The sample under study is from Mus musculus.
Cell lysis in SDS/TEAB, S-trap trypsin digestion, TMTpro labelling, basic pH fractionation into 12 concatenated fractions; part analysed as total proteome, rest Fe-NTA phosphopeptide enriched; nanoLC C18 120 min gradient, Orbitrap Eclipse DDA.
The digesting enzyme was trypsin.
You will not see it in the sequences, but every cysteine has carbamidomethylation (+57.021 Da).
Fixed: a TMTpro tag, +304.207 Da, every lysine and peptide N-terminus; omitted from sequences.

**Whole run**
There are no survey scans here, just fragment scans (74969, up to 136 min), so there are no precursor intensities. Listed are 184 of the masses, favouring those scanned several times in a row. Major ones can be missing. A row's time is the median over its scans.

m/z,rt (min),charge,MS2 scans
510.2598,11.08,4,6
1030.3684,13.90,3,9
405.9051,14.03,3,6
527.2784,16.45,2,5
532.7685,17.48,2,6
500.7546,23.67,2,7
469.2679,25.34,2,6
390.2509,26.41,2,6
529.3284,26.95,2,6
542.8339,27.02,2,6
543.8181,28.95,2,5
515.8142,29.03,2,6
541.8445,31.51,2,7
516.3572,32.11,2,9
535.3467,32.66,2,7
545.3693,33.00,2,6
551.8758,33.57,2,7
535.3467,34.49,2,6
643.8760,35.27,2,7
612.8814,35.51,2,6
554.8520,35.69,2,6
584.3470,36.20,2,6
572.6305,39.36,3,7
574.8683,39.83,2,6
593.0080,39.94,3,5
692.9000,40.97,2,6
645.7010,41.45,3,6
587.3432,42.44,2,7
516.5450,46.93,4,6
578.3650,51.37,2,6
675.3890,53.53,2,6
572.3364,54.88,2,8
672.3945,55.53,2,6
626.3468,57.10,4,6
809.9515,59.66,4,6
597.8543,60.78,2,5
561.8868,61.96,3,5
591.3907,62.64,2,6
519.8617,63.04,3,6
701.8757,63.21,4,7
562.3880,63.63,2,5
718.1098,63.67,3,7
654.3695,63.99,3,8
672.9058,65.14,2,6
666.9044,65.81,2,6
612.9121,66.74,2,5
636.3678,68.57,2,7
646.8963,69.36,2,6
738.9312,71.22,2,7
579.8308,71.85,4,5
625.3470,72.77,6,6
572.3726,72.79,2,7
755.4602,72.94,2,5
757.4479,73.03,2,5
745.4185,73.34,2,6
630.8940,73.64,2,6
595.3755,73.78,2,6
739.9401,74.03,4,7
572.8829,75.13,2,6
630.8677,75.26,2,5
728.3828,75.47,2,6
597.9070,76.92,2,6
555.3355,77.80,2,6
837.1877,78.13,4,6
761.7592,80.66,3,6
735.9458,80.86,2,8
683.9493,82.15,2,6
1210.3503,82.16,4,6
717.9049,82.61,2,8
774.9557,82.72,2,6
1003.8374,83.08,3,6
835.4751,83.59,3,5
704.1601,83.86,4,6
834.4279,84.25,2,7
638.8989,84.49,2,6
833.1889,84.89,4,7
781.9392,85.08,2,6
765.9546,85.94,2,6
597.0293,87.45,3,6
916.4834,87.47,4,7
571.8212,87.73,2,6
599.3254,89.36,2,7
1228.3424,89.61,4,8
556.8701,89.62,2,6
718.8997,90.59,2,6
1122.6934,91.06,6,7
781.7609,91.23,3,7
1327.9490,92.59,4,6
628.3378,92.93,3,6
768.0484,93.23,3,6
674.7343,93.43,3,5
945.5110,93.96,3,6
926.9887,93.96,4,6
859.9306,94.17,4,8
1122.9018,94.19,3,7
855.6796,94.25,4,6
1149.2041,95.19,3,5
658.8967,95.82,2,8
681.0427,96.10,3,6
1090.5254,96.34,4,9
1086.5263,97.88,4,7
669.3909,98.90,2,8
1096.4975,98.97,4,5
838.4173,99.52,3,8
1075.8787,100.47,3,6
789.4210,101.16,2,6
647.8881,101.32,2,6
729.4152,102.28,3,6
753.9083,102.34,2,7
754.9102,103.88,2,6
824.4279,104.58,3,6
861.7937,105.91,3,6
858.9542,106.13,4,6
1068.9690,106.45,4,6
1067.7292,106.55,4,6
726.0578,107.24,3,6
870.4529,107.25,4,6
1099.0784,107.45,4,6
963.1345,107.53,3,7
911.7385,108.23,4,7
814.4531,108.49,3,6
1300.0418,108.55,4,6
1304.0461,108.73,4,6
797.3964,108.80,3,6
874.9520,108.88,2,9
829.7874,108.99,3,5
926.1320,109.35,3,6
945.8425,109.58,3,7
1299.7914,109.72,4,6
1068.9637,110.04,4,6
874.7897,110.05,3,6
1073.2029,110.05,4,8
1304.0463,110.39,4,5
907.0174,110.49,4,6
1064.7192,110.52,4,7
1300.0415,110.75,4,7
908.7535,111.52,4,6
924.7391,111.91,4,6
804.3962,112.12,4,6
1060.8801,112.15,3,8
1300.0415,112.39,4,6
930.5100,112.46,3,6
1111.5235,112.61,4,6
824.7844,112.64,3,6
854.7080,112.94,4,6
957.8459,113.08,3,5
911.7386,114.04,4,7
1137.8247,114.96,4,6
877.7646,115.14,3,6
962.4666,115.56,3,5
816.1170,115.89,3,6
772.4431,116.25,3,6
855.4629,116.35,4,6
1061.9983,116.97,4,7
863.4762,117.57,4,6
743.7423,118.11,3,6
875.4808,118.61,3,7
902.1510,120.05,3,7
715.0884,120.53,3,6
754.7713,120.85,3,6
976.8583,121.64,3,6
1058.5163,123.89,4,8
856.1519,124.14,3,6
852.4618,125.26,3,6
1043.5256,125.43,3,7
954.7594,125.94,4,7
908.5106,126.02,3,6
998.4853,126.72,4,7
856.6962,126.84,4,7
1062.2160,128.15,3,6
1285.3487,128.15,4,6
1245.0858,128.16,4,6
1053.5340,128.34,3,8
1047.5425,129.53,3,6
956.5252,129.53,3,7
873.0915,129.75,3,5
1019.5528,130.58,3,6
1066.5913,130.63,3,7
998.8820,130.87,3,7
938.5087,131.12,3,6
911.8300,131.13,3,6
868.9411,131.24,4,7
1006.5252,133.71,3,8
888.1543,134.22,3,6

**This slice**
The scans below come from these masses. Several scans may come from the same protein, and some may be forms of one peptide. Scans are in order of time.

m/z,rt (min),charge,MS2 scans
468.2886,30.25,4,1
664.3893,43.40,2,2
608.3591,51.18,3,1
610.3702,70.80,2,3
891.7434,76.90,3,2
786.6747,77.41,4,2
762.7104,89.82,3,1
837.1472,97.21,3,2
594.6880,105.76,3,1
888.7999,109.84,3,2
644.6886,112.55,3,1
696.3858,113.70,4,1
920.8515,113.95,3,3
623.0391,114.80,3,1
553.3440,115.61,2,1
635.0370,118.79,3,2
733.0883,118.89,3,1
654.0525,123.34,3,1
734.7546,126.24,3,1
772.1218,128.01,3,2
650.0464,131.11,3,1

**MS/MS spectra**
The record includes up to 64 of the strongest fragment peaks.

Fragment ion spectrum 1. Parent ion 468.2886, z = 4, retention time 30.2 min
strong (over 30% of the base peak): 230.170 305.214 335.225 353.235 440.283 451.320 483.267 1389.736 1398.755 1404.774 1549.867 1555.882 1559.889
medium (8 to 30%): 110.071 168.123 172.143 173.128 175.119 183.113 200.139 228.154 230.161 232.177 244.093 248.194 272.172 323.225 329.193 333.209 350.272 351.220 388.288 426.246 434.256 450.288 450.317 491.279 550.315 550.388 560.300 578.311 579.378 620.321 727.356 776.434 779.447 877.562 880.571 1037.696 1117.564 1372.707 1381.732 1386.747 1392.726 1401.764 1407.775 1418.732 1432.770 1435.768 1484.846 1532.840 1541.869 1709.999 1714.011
Candidate sequences:
1) GEEGRPGKK (0.90)
Protein: Chromodomain-helicase-DNA-binding protein 4 (Chd4, Q6PDQ2)
Marked peaks: 305.214: tag ion | 451.320: y1 | 491.279: b2 | 620.321: b3 | 1037.696: y4

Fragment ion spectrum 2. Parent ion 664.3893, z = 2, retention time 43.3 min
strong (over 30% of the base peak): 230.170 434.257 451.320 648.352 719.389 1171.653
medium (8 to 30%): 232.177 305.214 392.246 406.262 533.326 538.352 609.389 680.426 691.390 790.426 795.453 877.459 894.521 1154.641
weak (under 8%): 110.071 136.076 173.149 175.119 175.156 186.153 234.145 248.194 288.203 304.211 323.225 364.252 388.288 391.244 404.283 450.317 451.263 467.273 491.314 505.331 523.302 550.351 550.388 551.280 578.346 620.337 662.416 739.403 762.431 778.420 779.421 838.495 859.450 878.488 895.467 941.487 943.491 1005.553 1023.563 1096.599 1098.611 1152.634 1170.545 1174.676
Candidate sequences:
1) EVDAASK (0.99)
Protein: Craniofacial development protein 1 (Cfdp1, O88271)
Marked peaks: 305.214: tag ion | 406.262: a1 | 434.257: b1 | 451.320: y1 | 505.331: a2 | 533.326: b2 | 538.352: y2 | 609.389: y3 | 648.352: b3 | 662.416: y4-H2O | 680.426: y4 | 691.390: a4 | 719.389: b4 | 762.431: a5 | 778.420: y5-NH3 | 790.426: b5 | 795.453: y5 | 859.450: b6-H2O | 877.459: b6 | 894.521: y6

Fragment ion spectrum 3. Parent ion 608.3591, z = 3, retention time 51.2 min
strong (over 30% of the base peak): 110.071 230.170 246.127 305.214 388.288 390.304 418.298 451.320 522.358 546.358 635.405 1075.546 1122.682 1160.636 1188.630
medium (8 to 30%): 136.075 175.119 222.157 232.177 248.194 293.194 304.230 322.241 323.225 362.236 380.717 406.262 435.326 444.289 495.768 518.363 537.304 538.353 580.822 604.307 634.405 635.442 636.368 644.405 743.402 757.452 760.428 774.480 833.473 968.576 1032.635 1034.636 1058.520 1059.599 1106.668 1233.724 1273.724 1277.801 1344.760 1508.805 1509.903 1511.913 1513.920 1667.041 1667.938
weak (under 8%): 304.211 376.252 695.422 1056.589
Candidate sequences:
1) RPSDGNSGLIAK (0.85)
Protein: AT-rich interactive domain-containing protein 4A (Arid4a, F8VPQ2)
Marked peaks: 305.214: tag ion | 380.717: b4 2+ | 451.320: y1 | 522.358: y2 | 635.442: y3 | 743.402: b4-NH3 | 760.428: b4 | 1058.520: b8-NH3 | 1075.546: b8 | 1160.636: a9 | 1188.630: b9

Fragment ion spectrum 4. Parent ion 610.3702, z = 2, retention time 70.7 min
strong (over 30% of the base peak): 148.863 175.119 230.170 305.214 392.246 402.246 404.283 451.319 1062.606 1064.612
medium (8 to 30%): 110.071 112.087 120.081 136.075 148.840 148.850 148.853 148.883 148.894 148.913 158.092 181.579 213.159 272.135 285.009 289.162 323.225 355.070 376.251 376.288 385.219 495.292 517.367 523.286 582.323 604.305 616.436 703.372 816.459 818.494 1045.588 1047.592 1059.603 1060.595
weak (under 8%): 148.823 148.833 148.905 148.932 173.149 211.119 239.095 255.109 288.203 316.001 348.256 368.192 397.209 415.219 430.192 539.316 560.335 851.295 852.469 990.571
Candidate sequences:
1) VLVSDLNR (0.99)
Protein: Golgin A2 (Golga2, A0A6I8MX07)
Marked peaks: 112.087: imm(R-NH3) | 158.092: y1-NH3 | 175.119: y1 | 272.135: y2-NH3 | 289.162: y2 | 305.214: tag ion | 376.288: a1 | 385.219: y3-NH3 | 402.246: y3 | 404.283: b1 | 415.219: internal LVSD | 430.192: internal SDLN | 517.367: b2 | 604.305: y5 | 616.436: b3 | 703.372: y6 | 816.459: y7 | 818.494: b5

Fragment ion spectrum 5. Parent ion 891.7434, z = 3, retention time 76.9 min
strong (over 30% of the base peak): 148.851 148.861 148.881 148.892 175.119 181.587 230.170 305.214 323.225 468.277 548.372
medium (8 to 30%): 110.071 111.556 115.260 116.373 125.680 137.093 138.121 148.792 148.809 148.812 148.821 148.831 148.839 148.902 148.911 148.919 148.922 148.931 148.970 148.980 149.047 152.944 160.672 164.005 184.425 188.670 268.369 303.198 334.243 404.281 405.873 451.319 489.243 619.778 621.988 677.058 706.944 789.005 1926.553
Candidate sequences: not identified

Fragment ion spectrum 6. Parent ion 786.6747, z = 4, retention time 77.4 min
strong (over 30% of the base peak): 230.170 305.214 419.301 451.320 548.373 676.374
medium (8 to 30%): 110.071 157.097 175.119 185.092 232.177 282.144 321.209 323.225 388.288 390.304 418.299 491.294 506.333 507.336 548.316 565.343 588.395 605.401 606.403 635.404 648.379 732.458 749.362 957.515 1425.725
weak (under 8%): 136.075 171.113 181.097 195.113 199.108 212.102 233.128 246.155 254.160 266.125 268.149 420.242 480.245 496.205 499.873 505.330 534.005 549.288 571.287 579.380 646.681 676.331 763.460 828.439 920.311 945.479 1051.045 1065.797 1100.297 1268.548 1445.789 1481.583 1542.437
Candidate sequences:
1) WGQPPSPTPVPRPPDADPNTPSPK (0.90)
Protein: Chromodomain-helicase-DNA-binding protein 4 (Chd4, Q6PDQ2)
Marked peaks: 282.144: internal PPS | 305.214: tag ion | 451.320: y1 | 480.245: internal PPSPT | 491.294: b1 | 496.205: internal PPDAD | 548.316: b2 | 548.373: y2 | 635.404: y3 | 648.379: a3 | 676.374: b3 | 732.458: y4 | 957.515: b6 | 1425.725: y11-NH3

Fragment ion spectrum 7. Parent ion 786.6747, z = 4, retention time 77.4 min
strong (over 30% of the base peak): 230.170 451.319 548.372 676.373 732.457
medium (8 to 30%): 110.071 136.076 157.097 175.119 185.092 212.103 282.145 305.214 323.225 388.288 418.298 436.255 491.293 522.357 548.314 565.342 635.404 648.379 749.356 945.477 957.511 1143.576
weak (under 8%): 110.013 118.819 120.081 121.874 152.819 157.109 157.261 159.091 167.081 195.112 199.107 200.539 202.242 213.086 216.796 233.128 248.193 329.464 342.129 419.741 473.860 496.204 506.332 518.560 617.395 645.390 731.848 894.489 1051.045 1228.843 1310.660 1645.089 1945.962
Same precursor as scan 6 and at about the same time. The peaks in common include that scan's b1, b2, b3, b6, y1, y2, y3 and y4.
Candidate sequences:
1) WGQPPSPTPVPRPPDADPNTPSPK (0.90)
Protein: Chromodomain-helicase-DNA-binding protein 4 (Chd4, Q6PDQ2)
Marked peaks: 157.097: internal PS-CO | 159.091: imm(W) | 167.081: internal PS-H2O | 185.092: internal PS | 195.112: internal PP | 199.107: internal PT | 212.103: internal PN | 213.086: internal PD | 282.145: internal PPS | 305.214: tag ion | 451.319: y1 | 491.293: b1 | 496.204: internal PPDAD | 548.314: b2 | 548.372: y2 | 617.395: y3-H2O | 635.404: y3 | 648.379: a3 | 676.373: b3 | 732.457: y4 | 957.511: b6

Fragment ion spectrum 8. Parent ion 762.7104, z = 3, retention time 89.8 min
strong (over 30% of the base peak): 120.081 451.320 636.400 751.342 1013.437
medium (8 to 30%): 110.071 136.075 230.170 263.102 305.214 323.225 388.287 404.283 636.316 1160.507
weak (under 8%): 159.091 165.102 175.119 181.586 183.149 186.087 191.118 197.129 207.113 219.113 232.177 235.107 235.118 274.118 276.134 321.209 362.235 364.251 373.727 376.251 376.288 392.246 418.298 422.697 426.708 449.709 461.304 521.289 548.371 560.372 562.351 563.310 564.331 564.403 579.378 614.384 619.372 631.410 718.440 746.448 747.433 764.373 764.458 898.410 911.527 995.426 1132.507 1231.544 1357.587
Candidate sequences:
1) SEDDFDFAGSFQGQK (0.99)
Protein: CCAAT/enhancer-binding protein zeta (Cebpz, A0A0R4J046)
Marked peaks: 120.081: imm(F) | 186.087: internal QG | 191.118: internal FA-CO | 207.113: internal SF-CO | 219.113: internal FA | 235.107: internal SF | 263.102: internal DF | 276.134: internal FQ | 305.214: tag ion | 364.251: a1 | 392.246: b1 | 451.320: y1 | 521.289: b2 | 562.351: y2-NH3 | 579.378: y2 | 619.372: y3-NH3 | 636.316: b3 | 636.400: y3 | 746.448: y4-H2O | 747.433: y4-NH3 | 751.342: b4 | 764.458: y4 | 898.410: b5 | 911.527: y5 | 995.426: b6-H2O | 1013.437: b6 | 1132.507: a7 | 1160.507: b7 | 1231.544: b8 | 1357.587: b10-H2O

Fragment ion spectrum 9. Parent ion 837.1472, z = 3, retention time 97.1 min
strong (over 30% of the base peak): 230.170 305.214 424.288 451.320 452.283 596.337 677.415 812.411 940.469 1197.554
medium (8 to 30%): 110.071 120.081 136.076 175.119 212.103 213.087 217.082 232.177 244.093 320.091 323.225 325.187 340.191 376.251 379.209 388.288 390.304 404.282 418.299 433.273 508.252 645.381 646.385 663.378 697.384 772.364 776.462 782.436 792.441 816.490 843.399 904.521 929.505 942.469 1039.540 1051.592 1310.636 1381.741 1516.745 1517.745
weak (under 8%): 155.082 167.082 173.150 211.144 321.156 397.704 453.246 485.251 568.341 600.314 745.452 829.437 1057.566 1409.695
Candidate sequences:
1) FPNLQFAYKDPEK (0.99)
Protein: Structural maintenance of chromosomes protein 2 (Smc2, Q8CG48)
Marked peaks: 120.081: imm(F) | 136.076: imm(Y) | 305.214: tag ion | 325.187: internal PNL | 424.288: a1 | 451.320: y1 | 452.283: b1 | 453.246: internal PNLQ | 600.314: internal PNLQF | 663.378: b3 | 677.415: y3 | 776.462: b4 | 782.436: internal AYKD | 792.441: y4 | 904.521: b5 | 1051.592: b6
Probably co-isolated: AGYTDQVVIGM[Oxidation]DVAASEFYR, 3+, precursor 838.08. Ions: 175.119: y1 | 433.273: b2 | 485.251: y3 | 596.337: b3 | 697.384: b4 | 772.364: y6 | 812.411: b5 | 843.399: y7 | 940.469: b6 | 942.469: y8 | 1039.540: b7

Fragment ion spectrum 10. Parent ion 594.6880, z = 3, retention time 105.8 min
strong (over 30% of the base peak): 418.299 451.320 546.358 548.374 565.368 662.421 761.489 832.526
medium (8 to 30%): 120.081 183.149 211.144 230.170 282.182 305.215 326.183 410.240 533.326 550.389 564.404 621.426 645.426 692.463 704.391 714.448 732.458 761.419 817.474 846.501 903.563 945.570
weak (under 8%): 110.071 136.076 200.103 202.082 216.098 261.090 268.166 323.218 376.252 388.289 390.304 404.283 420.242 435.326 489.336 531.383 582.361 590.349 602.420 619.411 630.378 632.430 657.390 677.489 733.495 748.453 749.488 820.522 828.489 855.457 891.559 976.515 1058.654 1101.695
Candidate sequences:
1) LFPVAAMEAPK (0.99)
Protein: Chromodomain-helicase-DNA-binding protein 4 (Chd4, Q6PDQ2)
Marked peaks: 120.081: imm(F) | 261.090: internal ME | 268.166: internal PVA | 305.215: tag ion | 390.304: a1 | 418.299: b1 | 451.320: y1 | 548.374: y2 | 565.368: b2 | 619.411: y3 | 662.421: b3 | 733.495: a4 | 748.453: y4 | 761.489: b4 | 832.526: b5 | 903.563: b6

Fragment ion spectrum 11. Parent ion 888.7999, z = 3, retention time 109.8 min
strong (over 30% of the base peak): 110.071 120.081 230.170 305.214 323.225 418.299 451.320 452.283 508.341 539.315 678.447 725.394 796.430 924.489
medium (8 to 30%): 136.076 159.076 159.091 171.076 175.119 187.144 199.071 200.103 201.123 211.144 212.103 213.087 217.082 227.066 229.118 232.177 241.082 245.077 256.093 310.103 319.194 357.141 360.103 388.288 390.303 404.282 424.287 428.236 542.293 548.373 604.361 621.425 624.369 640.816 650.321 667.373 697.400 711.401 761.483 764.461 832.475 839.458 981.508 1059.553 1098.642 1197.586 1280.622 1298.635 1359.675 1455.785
Candidate sequences:
1) FSWAQGTDTILADEM[Oxidation]GLGK (0.99)
Protein: Chromodomain-helicase-DNA-binding protein 4 (Chd4, Q6PDQ2) (or a close relative)
Marked peaks: 120.081: imm(F) | 159.076: internal GT | 159.091: imm(W) | 199.071: internal TD-H2O | 200.103: internal AQ | 217.082: internal TD | 227.066: internal DE-H2O | 245.077: internal DE | 305.214: tag ion | 424.287: a1 | 451.320: y1 | 452.283: b1 | 508.341: y2 | 539.315: b2 | 621.425: y3 | 678.447: y4 | 697.400: a3 | 725.394: b3 | 761.483: y5-CH4SO | 796.430: b4 | 924.489: b5 | 981.508: b6 | 1197.586: b8 | 1280.622: b9-H2O | 1298.635: b9

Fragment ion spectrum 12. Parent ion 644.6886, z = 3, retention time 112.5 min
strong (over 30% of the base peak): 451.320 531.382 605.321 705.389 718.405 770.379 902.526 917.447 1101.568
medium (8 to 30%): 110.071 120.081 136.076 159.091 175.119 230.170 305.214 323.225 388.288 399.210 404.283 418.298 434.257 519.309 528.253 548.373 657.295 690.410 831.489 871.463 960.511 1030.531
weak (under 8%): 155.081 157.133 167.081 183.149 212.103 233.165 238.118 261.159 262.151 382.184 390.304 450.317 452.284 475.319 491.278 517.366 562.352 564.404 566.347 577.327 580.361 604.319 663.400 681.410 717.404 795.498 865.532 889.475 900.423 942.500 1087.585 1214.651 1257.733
Candidate sequences:
1) EGNLIAIFLEEHSR (0.99)
Protein: Dynamin-binding protein (Dnmbp, Q6TXD4)
Marked peaks: 110.071: imm(H) | 120.081: imm(F) | 175.119: y1 | 233.165: internal IF-CO | 261.159: internal IF | 262.151: y2 | 305.214: tag ion | 382.184: y3-NH3 | 399.210: y3 | 434.257: b1 | 491.278: b2 | 528.253: y4 | 577.327: a3 | 605.321: b3 | 657.295: y5 | 690.410: a4 | 718.405: b4 | 770.379: y6 | 831.489: b5 | 900.423: y7-NH3 | 902.526: b6 | 917.447: y7 | 1030.531: y8 | 1101.568: y9 | 1214.651: y10

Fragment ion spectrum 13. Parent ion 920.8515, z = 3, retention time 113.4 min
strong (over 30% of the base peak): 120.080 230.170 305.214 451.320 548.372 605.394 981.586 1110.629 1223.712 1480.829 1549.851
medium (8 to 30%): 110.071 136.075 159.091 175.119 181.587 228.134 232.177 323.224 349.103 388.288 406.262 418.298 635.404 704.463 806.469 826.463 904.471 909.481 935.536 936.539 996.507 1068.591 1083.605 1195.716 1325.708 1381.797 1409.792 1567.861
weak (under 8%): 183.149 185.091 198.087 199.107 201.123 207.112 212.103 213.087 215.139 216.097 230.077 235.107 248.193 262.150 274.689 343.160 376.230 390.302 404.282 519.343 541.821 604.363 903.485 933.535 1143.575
Candidate sequences:
1) KEDELWASFLNDVGPK (0.99)
Protein: Craniofacial development protein 1 (Cfdp1, O88271)
Marked peaks: 120.080: imm(F) | 159.091: imm(W) | 207.112: internal SF-CO | 228.134: internal LN | 230.077: internal ND | 235.107: internal SF | 274.689: y2 2+ | 305.214: tag ion | 343.160: internal LND | 451.320: y1 | 548.372: y2 | 605.394: y3 | 704.463: y4 | 933.535: y6 | 981.586: b3 | 1110.629: b4 | 1195.716: a5 | 1223.712: b5 | 1381.797: a6 | 1409.792: b6 | 1480.829: b7 | 1549.851: b8-H2O | 1567.861: b8

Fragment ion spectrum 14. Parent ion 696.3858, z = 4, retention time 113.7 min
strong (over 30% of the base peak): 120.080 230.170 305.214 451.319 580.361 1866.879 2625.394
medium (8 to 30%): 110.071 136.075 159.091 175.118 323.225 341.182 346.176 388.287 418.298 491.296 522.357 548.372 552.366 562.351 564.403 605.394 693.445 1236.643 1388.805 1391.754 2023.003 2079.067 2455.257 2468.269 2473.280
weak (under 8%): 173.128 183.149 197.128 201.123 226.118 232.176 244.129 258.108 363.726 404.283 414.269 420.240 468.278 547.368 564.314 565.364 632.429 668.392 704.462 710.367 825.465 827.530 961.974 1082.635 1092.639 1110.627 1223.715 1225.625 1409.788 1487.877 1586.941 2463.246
Against scan 13, the neutral mass is about 21.98 Da heavier. Recurring here: scan 13's b4, b5, b6, y1, y2, y3 and y4.
Candidate sequences:
1) KEDELWASFLNDVGPK, carrying a sodium ion in place of a proton (+21.982 Da) at an undetermined site (0.90)
Protein: Craniofacial development protein 1 (Cfdp1, O88271)
Marked peaks: 120.080: imm(F) | 159.091: imm(W) | 305.214: tag ion | 451.319: y1 | 491.296: b3 2+ | 548.372: y2 | 605.394: y3 | 704.462: y4 | 1082.635: a4 | 1110.627: b4 | 1223.715: b5 | 1391.754: p 2+ | 1409.788: b6 | 2079.067: b12

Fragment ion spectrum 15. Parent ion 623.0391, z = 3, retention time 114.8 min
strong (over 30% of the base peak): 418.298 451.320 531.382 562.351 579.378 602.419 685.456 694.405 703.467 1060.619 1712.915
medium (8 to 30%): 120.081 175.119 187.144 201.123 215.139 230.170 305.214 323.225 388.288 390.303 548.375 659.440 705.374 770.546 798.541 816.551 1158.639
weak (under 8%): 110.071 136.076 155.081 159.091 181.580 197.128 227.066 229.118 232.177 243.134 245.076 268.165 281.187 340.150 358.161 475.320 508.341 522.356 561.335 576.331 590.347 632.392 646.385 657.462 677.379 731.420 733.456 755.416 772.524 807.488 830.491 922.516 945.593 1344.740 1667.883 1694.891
Candidate sequences:
1) ILATIEDLDQK (0.99)
Protein: Structural maintenance of chromosomes protein 2 (Smc2, Q8CG48)
Marked peaks: 187.144: internal TI-CO | 197.128: internal TI-H2O | 201.123: internal DL-CO | 215.139: internal TI | 227.066: internal ED-H2O | 229.118: internal DL | 243.134: internal IE | 245.076: internal ED | 305.214: tag ion | 340.150: internal IED-H2O | 358.161: internal IED | 390.303: a1 | 418.298: b1 | 451.320: y1 | 531.382: b2 | 562.351: y2-NH3 | 579.378: y2 | 602.419: b3 | 677.379: y3-NH3 | 685.456: b4-H2O | 694.405: y3 | 703.467: b4 | 798.541: b5-H2O | 807.488: y4 | 816.551: b5 | 922.516: y5 | 945.593: b6 | 1060.619: b7

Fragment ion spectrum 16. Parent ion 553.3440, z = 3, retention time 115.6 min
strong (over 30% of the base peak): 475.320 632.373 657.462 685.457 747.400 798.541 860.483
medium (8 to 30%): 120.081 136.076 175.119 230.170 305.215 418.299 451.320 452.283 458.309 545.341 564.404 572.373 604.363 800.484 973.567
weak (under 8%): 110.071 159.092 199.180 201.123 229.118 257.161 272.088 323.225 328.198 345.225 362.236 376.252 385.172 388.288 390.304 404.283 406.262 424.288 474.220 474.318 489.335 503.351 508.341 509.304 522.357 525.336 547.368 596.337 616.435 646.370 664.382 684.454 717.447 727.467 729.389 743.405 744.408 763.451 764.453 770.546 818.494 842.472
Candidate sequences:
1) LGPLLLDSSLAVR (0.99)
Protein: HEAT repeat-containing protein 3 (Heatr3, Q8BQM4)
Marked peaks: 175.119: y1 | 201.123: internal SL | 229.118: internal LD | 257.161: y2-NH3 | 305.215: tag ion | 328.198: y3-NH3 | 345.225: y3 | 390.304: a1 | 418.299: b1 | 458.309: y4 | 475.320: b2 | 545.341: y5 | 572.373: b3 | 632.373: y6 | 657.462: a4 | 685.457: b4 | 729.389: y7-H2O | 747.400: y7 | 770.546: a5 | 798.541: b5 | 842.472: y8-H2O | 860.483: y8 | 973.567: y9
Probably co-isolated: ALDLTLYLK, 3+, precursor 553.35. Ions: 451.320: y1 | 489.335: b2 | 564.404: y2 | 604.363: b3 | 717.447: b4 | 727.467: y3 | 818.494: b5

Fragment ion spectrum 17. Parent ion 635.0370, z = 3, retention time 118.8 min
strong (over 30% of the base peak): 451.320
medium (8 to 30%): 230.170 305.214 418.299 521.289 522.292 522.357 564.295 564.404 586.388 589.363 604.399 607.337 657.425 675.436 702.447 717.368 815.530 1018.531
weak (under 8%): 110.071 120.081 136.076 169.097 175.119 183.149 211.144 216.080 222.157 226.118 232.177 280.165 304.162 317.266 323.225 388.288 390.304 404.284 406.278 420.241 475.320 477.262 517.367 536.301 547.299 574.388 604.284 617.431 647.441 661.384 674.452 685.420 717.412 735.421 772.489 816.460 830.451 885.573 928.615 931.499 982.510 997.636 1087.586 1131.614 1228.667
Candidate sequences:
1) LVSAPLSTIINWER (0.99)
Protein: Chromodomain-helicase-DNA-binding protein 4 (Chd4, Q6PDQ2) (or a close relative)
Marked peaks: 175.119: y1 | 304.162: y2 | 305.214: tag ion | 390.304: a1 | 418.299: b1 | 517.367: b2 | 586.388: b3-H2O | 604.284: y4 | 604.399: b3 | 647.441: a4 | 657.425: b4-H2O | 675.436: b4 | 717.368: y5 | 772.489: b5 | 830.451: y6 | 885.573: b6 | 931.499: y7 | 1018.531: y8 | 1131.614: y9 | 1228.667: y10

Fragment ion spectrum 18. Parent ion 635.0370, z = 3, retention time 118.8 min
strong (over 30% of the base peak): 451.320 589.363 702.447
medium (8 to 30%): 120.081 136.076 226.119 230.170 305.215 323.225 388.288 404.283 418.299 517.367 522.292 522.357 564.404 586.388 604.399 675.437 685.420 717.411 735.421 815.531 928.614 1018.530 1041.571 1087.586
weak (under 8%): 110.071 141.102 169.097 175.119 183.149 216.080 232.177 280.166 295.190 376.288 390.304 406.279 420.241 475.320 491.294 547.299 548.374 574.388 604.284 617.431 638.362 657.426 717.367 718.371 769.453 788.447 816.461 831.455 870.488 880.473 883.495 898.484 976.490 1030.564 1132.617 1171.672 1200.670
Same precursor as scan 17 and at about the same time. Shared peaks include scan 17's b1, b2, b3, b4, y1, y4, y5 and y8.
Candidate sequences:
1) LVSAPLSTIINWER (0.99)
Protein: Chromodomain-helicase-DNA-binding protein 4 (Chd4, Q6PDQ2) (or a close relative)
Marked peaks: 175.119: y1 | 305.215: tag ion | 390.304: a1 | 418.299: b1 | 517.367: b2 | 586.388: b3-H2O | 604.284: y4 | 604.399: b3 | 657.426: b4-H2O | 675.437: b4 | 717.367: y5 | 1018.530: y8

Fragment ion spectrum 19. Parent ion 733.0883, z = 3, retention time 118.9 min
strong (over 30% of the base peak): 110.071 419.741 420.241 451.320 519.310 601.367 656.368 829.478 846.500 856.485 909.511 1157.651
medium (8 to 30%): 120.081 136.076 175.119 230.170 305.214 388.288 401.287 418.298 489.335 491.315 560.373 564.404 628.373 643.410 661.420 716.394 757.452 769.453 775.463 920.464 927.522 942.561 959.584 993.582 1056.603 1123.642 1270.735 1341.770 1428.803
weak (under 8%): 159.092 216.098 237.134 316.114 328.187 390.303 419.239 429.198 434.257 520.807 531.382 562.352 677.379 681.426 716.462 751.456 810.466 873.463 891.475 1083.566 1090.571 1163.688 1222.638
Candidate sequences:
1) DVHLSALTNILDAELIR (0.99)
Protein: Plasminogen activator inhibitor 1 (Serpine1, P22777)
Marked peaks: 110.071: imm(H) | 175.119: y1 | 216.098: internal TN | 237.134: internal VH | 305.214: tag ion | 316.114: internal DAE | 401.287: y3 | 419.741: b5-H2O 2+ | 420.241: b1 | 429.198: internal LDAE | 491.315: a2 | 519.310: b2 | 520.807: b7 2+ | 601.367: y5 | 628.373: a3 | 656.368: b3 | 716.394: y6 | 769.453: b4 | 829.478: y7 | 856.485: b5 | 909.511: b6-H2O | 927.522: b6 | 942.561: y8 | 1056.603: y9 | 1123.642: b8-H2O | 1157.651: y10 | 1270.735: y11 | 1341.770: y12 | 1428.803: y13
Probably co-isolated: IGSDQDLGIELLNVLHR, 3+, precursor 732.75. Ions: 562.352: b3 | 677.379: b4 | 751.456: y6 | 920.464: b6 | 993.582: y8 | 1090.571: b8 | 1163.688: y10

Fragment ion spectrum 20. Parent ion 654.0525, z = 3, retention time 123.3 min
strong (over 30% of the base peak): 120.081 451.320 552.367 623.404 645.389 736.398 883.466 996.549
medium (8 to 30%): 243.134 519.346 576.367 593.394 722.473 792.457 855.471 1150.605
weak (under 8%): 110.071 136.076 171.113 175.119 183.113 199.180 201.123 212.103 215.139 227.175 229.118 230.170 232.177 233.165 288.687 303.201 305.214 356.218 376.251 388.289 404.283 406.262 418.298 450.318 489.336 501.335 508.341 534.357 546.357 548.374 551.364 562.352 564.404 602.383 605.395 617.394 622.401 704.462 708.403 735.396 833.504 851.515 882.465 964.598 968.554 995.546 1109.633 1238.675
Candidate sequences:
1) TIGCFLLEVATK (0.99)
Protein: HEAT repeat-containing protein 3 (Heatr3, Q8BQM4)
Marked peaks: 120.081: imm(F) | 171.113: internal IG | 199.180: internal LL-CO | 201.123: internal EV-CO | 215.139: internal LE-CO | 227.175: internal LL | 229.118: internal EV | 243.134: internal LE | 303.201: y3-H2O 2+ | 305.214: tag ion | 356.218: internal LLE | 406.262: b1 | 451.320: y1 | 501.335: b2-H2O | 519.346: b2 | 534.357: y2-H2O | 548.374: a3 | 552.367: y2 | 576.367: b3 | 605.395: y3-H2O | 623.404: y3 | 704.462: y4-H2O | 708.403: a4 | 722.473: y4 | 736.398: b4 | 833.504: y5-H2O | 851.515: y5 | 855.471: a5 | 883.466: b5 | 964.598: y6 | 968.554: a6 | 996.549: b6 | 1109.633: b7 | 1238.675: b8

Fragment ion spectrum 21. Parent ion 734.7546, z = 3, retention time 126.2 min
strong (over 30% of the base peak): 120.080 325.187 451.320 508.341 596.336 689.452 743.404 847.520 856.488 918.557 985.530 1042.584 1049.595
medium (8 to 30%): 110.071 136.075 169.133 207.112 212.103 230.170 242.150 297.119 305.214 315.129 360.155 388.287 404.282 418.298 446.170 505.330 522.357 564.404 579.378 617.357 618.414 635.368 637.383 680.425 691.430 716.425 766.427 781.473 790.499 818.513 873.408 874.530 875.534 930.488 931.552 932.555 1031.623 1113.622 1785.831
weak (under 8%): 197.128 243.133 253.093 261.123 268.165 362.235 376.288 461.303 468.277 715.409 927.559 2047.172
Candidate sequences:
1) GVSSVLAMLQMTTAGK (0.99)
Protein: Plasminogen activator inhibitor 1 (Serpine1, P22777)
Marked peaks: 305.214: tag ion | 362.235: b1 | 451.320: y1 | 461.303: b2 | 508.341: y2 | 579.378: y3 | 617.357: b4-H2O | 635.368: b4 | 680.425: y4 | 716.425: b5-H2O | 781.473: y5 | 847.520: b6 | 918.557: b7 | 1049.595: b8

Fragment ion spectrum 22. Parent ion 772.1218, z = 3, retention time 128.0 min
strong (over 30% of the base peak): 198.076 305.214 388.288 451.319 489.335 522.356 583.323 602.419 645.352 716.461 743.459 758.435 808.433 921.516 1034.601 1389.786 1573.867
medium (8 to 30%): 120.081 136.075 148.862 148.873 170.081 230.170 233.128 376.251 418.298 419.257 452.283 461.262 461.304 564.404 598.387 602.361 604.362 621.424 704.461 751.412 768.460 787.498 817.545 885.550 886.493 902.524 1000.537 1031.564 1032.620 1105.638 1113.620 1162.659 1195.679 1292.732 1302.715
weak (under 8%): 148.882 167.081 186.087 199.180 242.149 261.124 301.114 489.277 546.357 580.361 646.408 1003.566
Candidate sequences:
1) FMPAGLIAGASLLM[Oxidation]VAK (0.99)
Protein: Transmembrane protein 14C (Tmem14c, Q9CQN6)
Marked peaks: 120.081: imm(F) | 242.149: internal AGL | 305.214: tag ion | 451.319: y1 | 452.283: b1 | 522.356: y2 | 583.323: b2 | 621.424: y3 | 704.461: y4-CH4SO | 751.412: b4 | 768.460: y4 | 808.433: b5 | 817.545: y5-CH4SO | 921.516: b6 | 1034.601: b7 | 1105.638: b8 | 1162.659: b9 | 1302.715: b11-H2O
Probably co-isolated: NPELQNLLLDDFFK, 3+, precursor 772.10. Ions: 598.387: y2 | 645.352: b3 | 758.435: b4 | 886.493: b5 | 1000.537: b6 | 1113.620: b7

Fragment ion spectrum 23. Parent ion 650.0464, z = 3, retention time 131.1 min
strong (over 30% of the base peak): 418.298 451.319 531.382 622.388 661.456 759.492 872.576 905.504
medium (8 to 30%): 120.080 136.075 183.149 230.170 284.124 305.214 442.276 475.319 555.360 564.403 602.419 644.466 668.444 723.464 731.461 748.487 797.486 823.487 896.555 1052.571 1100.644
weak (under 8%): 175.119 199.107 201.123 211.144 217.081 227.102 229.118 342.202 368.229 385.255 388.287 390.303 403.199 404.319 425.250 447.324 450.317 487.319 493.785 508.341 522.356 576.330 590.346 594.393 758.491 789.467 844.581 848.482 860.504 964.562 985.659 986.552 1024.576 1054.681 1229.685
Candidate sequences:
1) GIFPEGFVELLGPLR (0.95)
Protein: Dynamin-binding protein (Dnmbp, Q6TXD4)
Marked peaks: 120.080: imm(F) | 175.119: y1 | 284.124: internal PEG | 305.214: tag ion | 342.202: internal VEL | 368.229: y3-NH3 | 385.255: y3 | 425.250: y4-NH3 | 442.276: y4 | 447.324: a2 | 475.319: b2 | 555.360: y5 | 594.393: a3 | 622.388: b3 | 668.444: y6 | 797.486: y7 | 848.482: b5 | 896.555: y8 | 905.504: b6 | 1024.576: a7 | 1052.571: b7 | 1100.644: y10 | 1229.685: y11
Probably co-isolated: IILDLISESPIK, 3+, precursor 650.41. Ions: 451.319: y1 | 531.382: b2 | 564.403: y2 | 644.466: b3 | 661.456: y3 | 748.487: y4 | 759.492: b4 | 872.576: b5 | 964.562: y6 | 985.659: b6

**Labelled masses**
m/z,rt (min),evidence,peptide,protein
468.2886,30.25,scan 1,GEEGRPGKK,Chd4
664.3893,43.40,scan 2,EVDAASK,Cfdp1
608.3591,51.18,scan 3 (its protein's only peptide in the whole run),RPSDGNSGLIAK,Arid4a (rests on one peptide)
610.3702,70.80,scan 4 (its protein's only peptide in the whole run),VLVSDLNR,Golga2 (rests on one peptide)
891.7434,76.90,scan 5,unknown,-
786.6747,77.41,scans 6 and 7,WGQPPSPTPVPRPPDADPNTPSPK,Chd4
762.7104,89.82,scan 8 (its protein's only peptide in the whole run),SEDDFDFAGSFQGQK,Cebpz (rests on one peptide)
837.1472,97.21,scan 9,FPNLQFAYKDPEK,Smc2
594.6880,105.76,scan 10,LFPVAAMEAPK,Chd4
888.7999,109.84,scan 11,FSWAQGTDTILADEM[Oxidation]GLGK,Chd4 (or a close relative)
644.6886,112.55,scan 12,EGNLIAIFLEEHSR,Dnmbp
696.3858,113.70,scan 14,KEDELWASFLNDVGPK with a sodium ion in place of a proton (+21.982 Da); the site is not settled,Cfdp1
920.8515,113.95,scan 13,KEDELWASFLNDVGPK,Cfdp1
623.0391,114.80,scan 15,ILATIEDLDQK,Smc2
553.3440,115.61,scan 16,LGPLLLDSSLAVR,Heatr3
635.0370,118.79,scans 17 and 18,LVSAPLSTIINWER,Chd4 (or a close relative)
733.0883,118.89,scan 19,DVHLSALTNILDAELIR,Serpine1
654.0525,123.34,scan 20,TIGCFLLEVATK,Heatr3
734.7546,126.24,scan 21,GVSSVLAMLQMTTAGK,Serpine1
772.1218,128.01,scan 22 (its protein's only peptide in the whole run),FMPAGLIAGASLLM[Oxidation]VAK,Tmem14c (rests on one peptide)
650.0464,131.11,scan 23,GIFPEGFVELLGPLR,Dnmbp

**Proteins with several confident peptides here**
- Scans 1, 6, 7, 10, 11, 17 and 18: 5 peptides of Chromodomain-helicase-DNA-binding protein 4 (Chd4, Q6PDQ2). These scans cover residues 503-526, 673-681, 732-750, 772-785 and 1017-1027 of its 1915 residues. 2 of the peptides could also come from a close relative.
- Scans 2, 13 and 14: 2 peptides of Craniofacial development protein 1 (Cfdp1, O88271). These scans cover residues 105-120 and 177-183 of its 295 residues.
- Scans 9 and 15: 2 peptides of Structural maintenance of chromosomes protein 2 (Smc2, Q8CG48). These scans cover residues 503-515 and 1015-1025 of its 1191 residues.
- Scans 12 and 23: 2 peptides of Dynamin-binding protein (Dnmbp, Q6TXD4). These scans cover residues 193-207 and 1217-1230 of its 1580 residues.
- Scans 16 and 20: 2 peptides of HEAT repeat-containing protein 3 (Heatr3, Q8BQM4). These scans cover residues 84-96 and 581-592 of its 679 residues.
- Scans 19 and 21: 2 peptides of Plasminogen activator inhibitor 1 (Serpine1, P22777). These scans cover residues 61-76 and 267-283 of its 402 residues.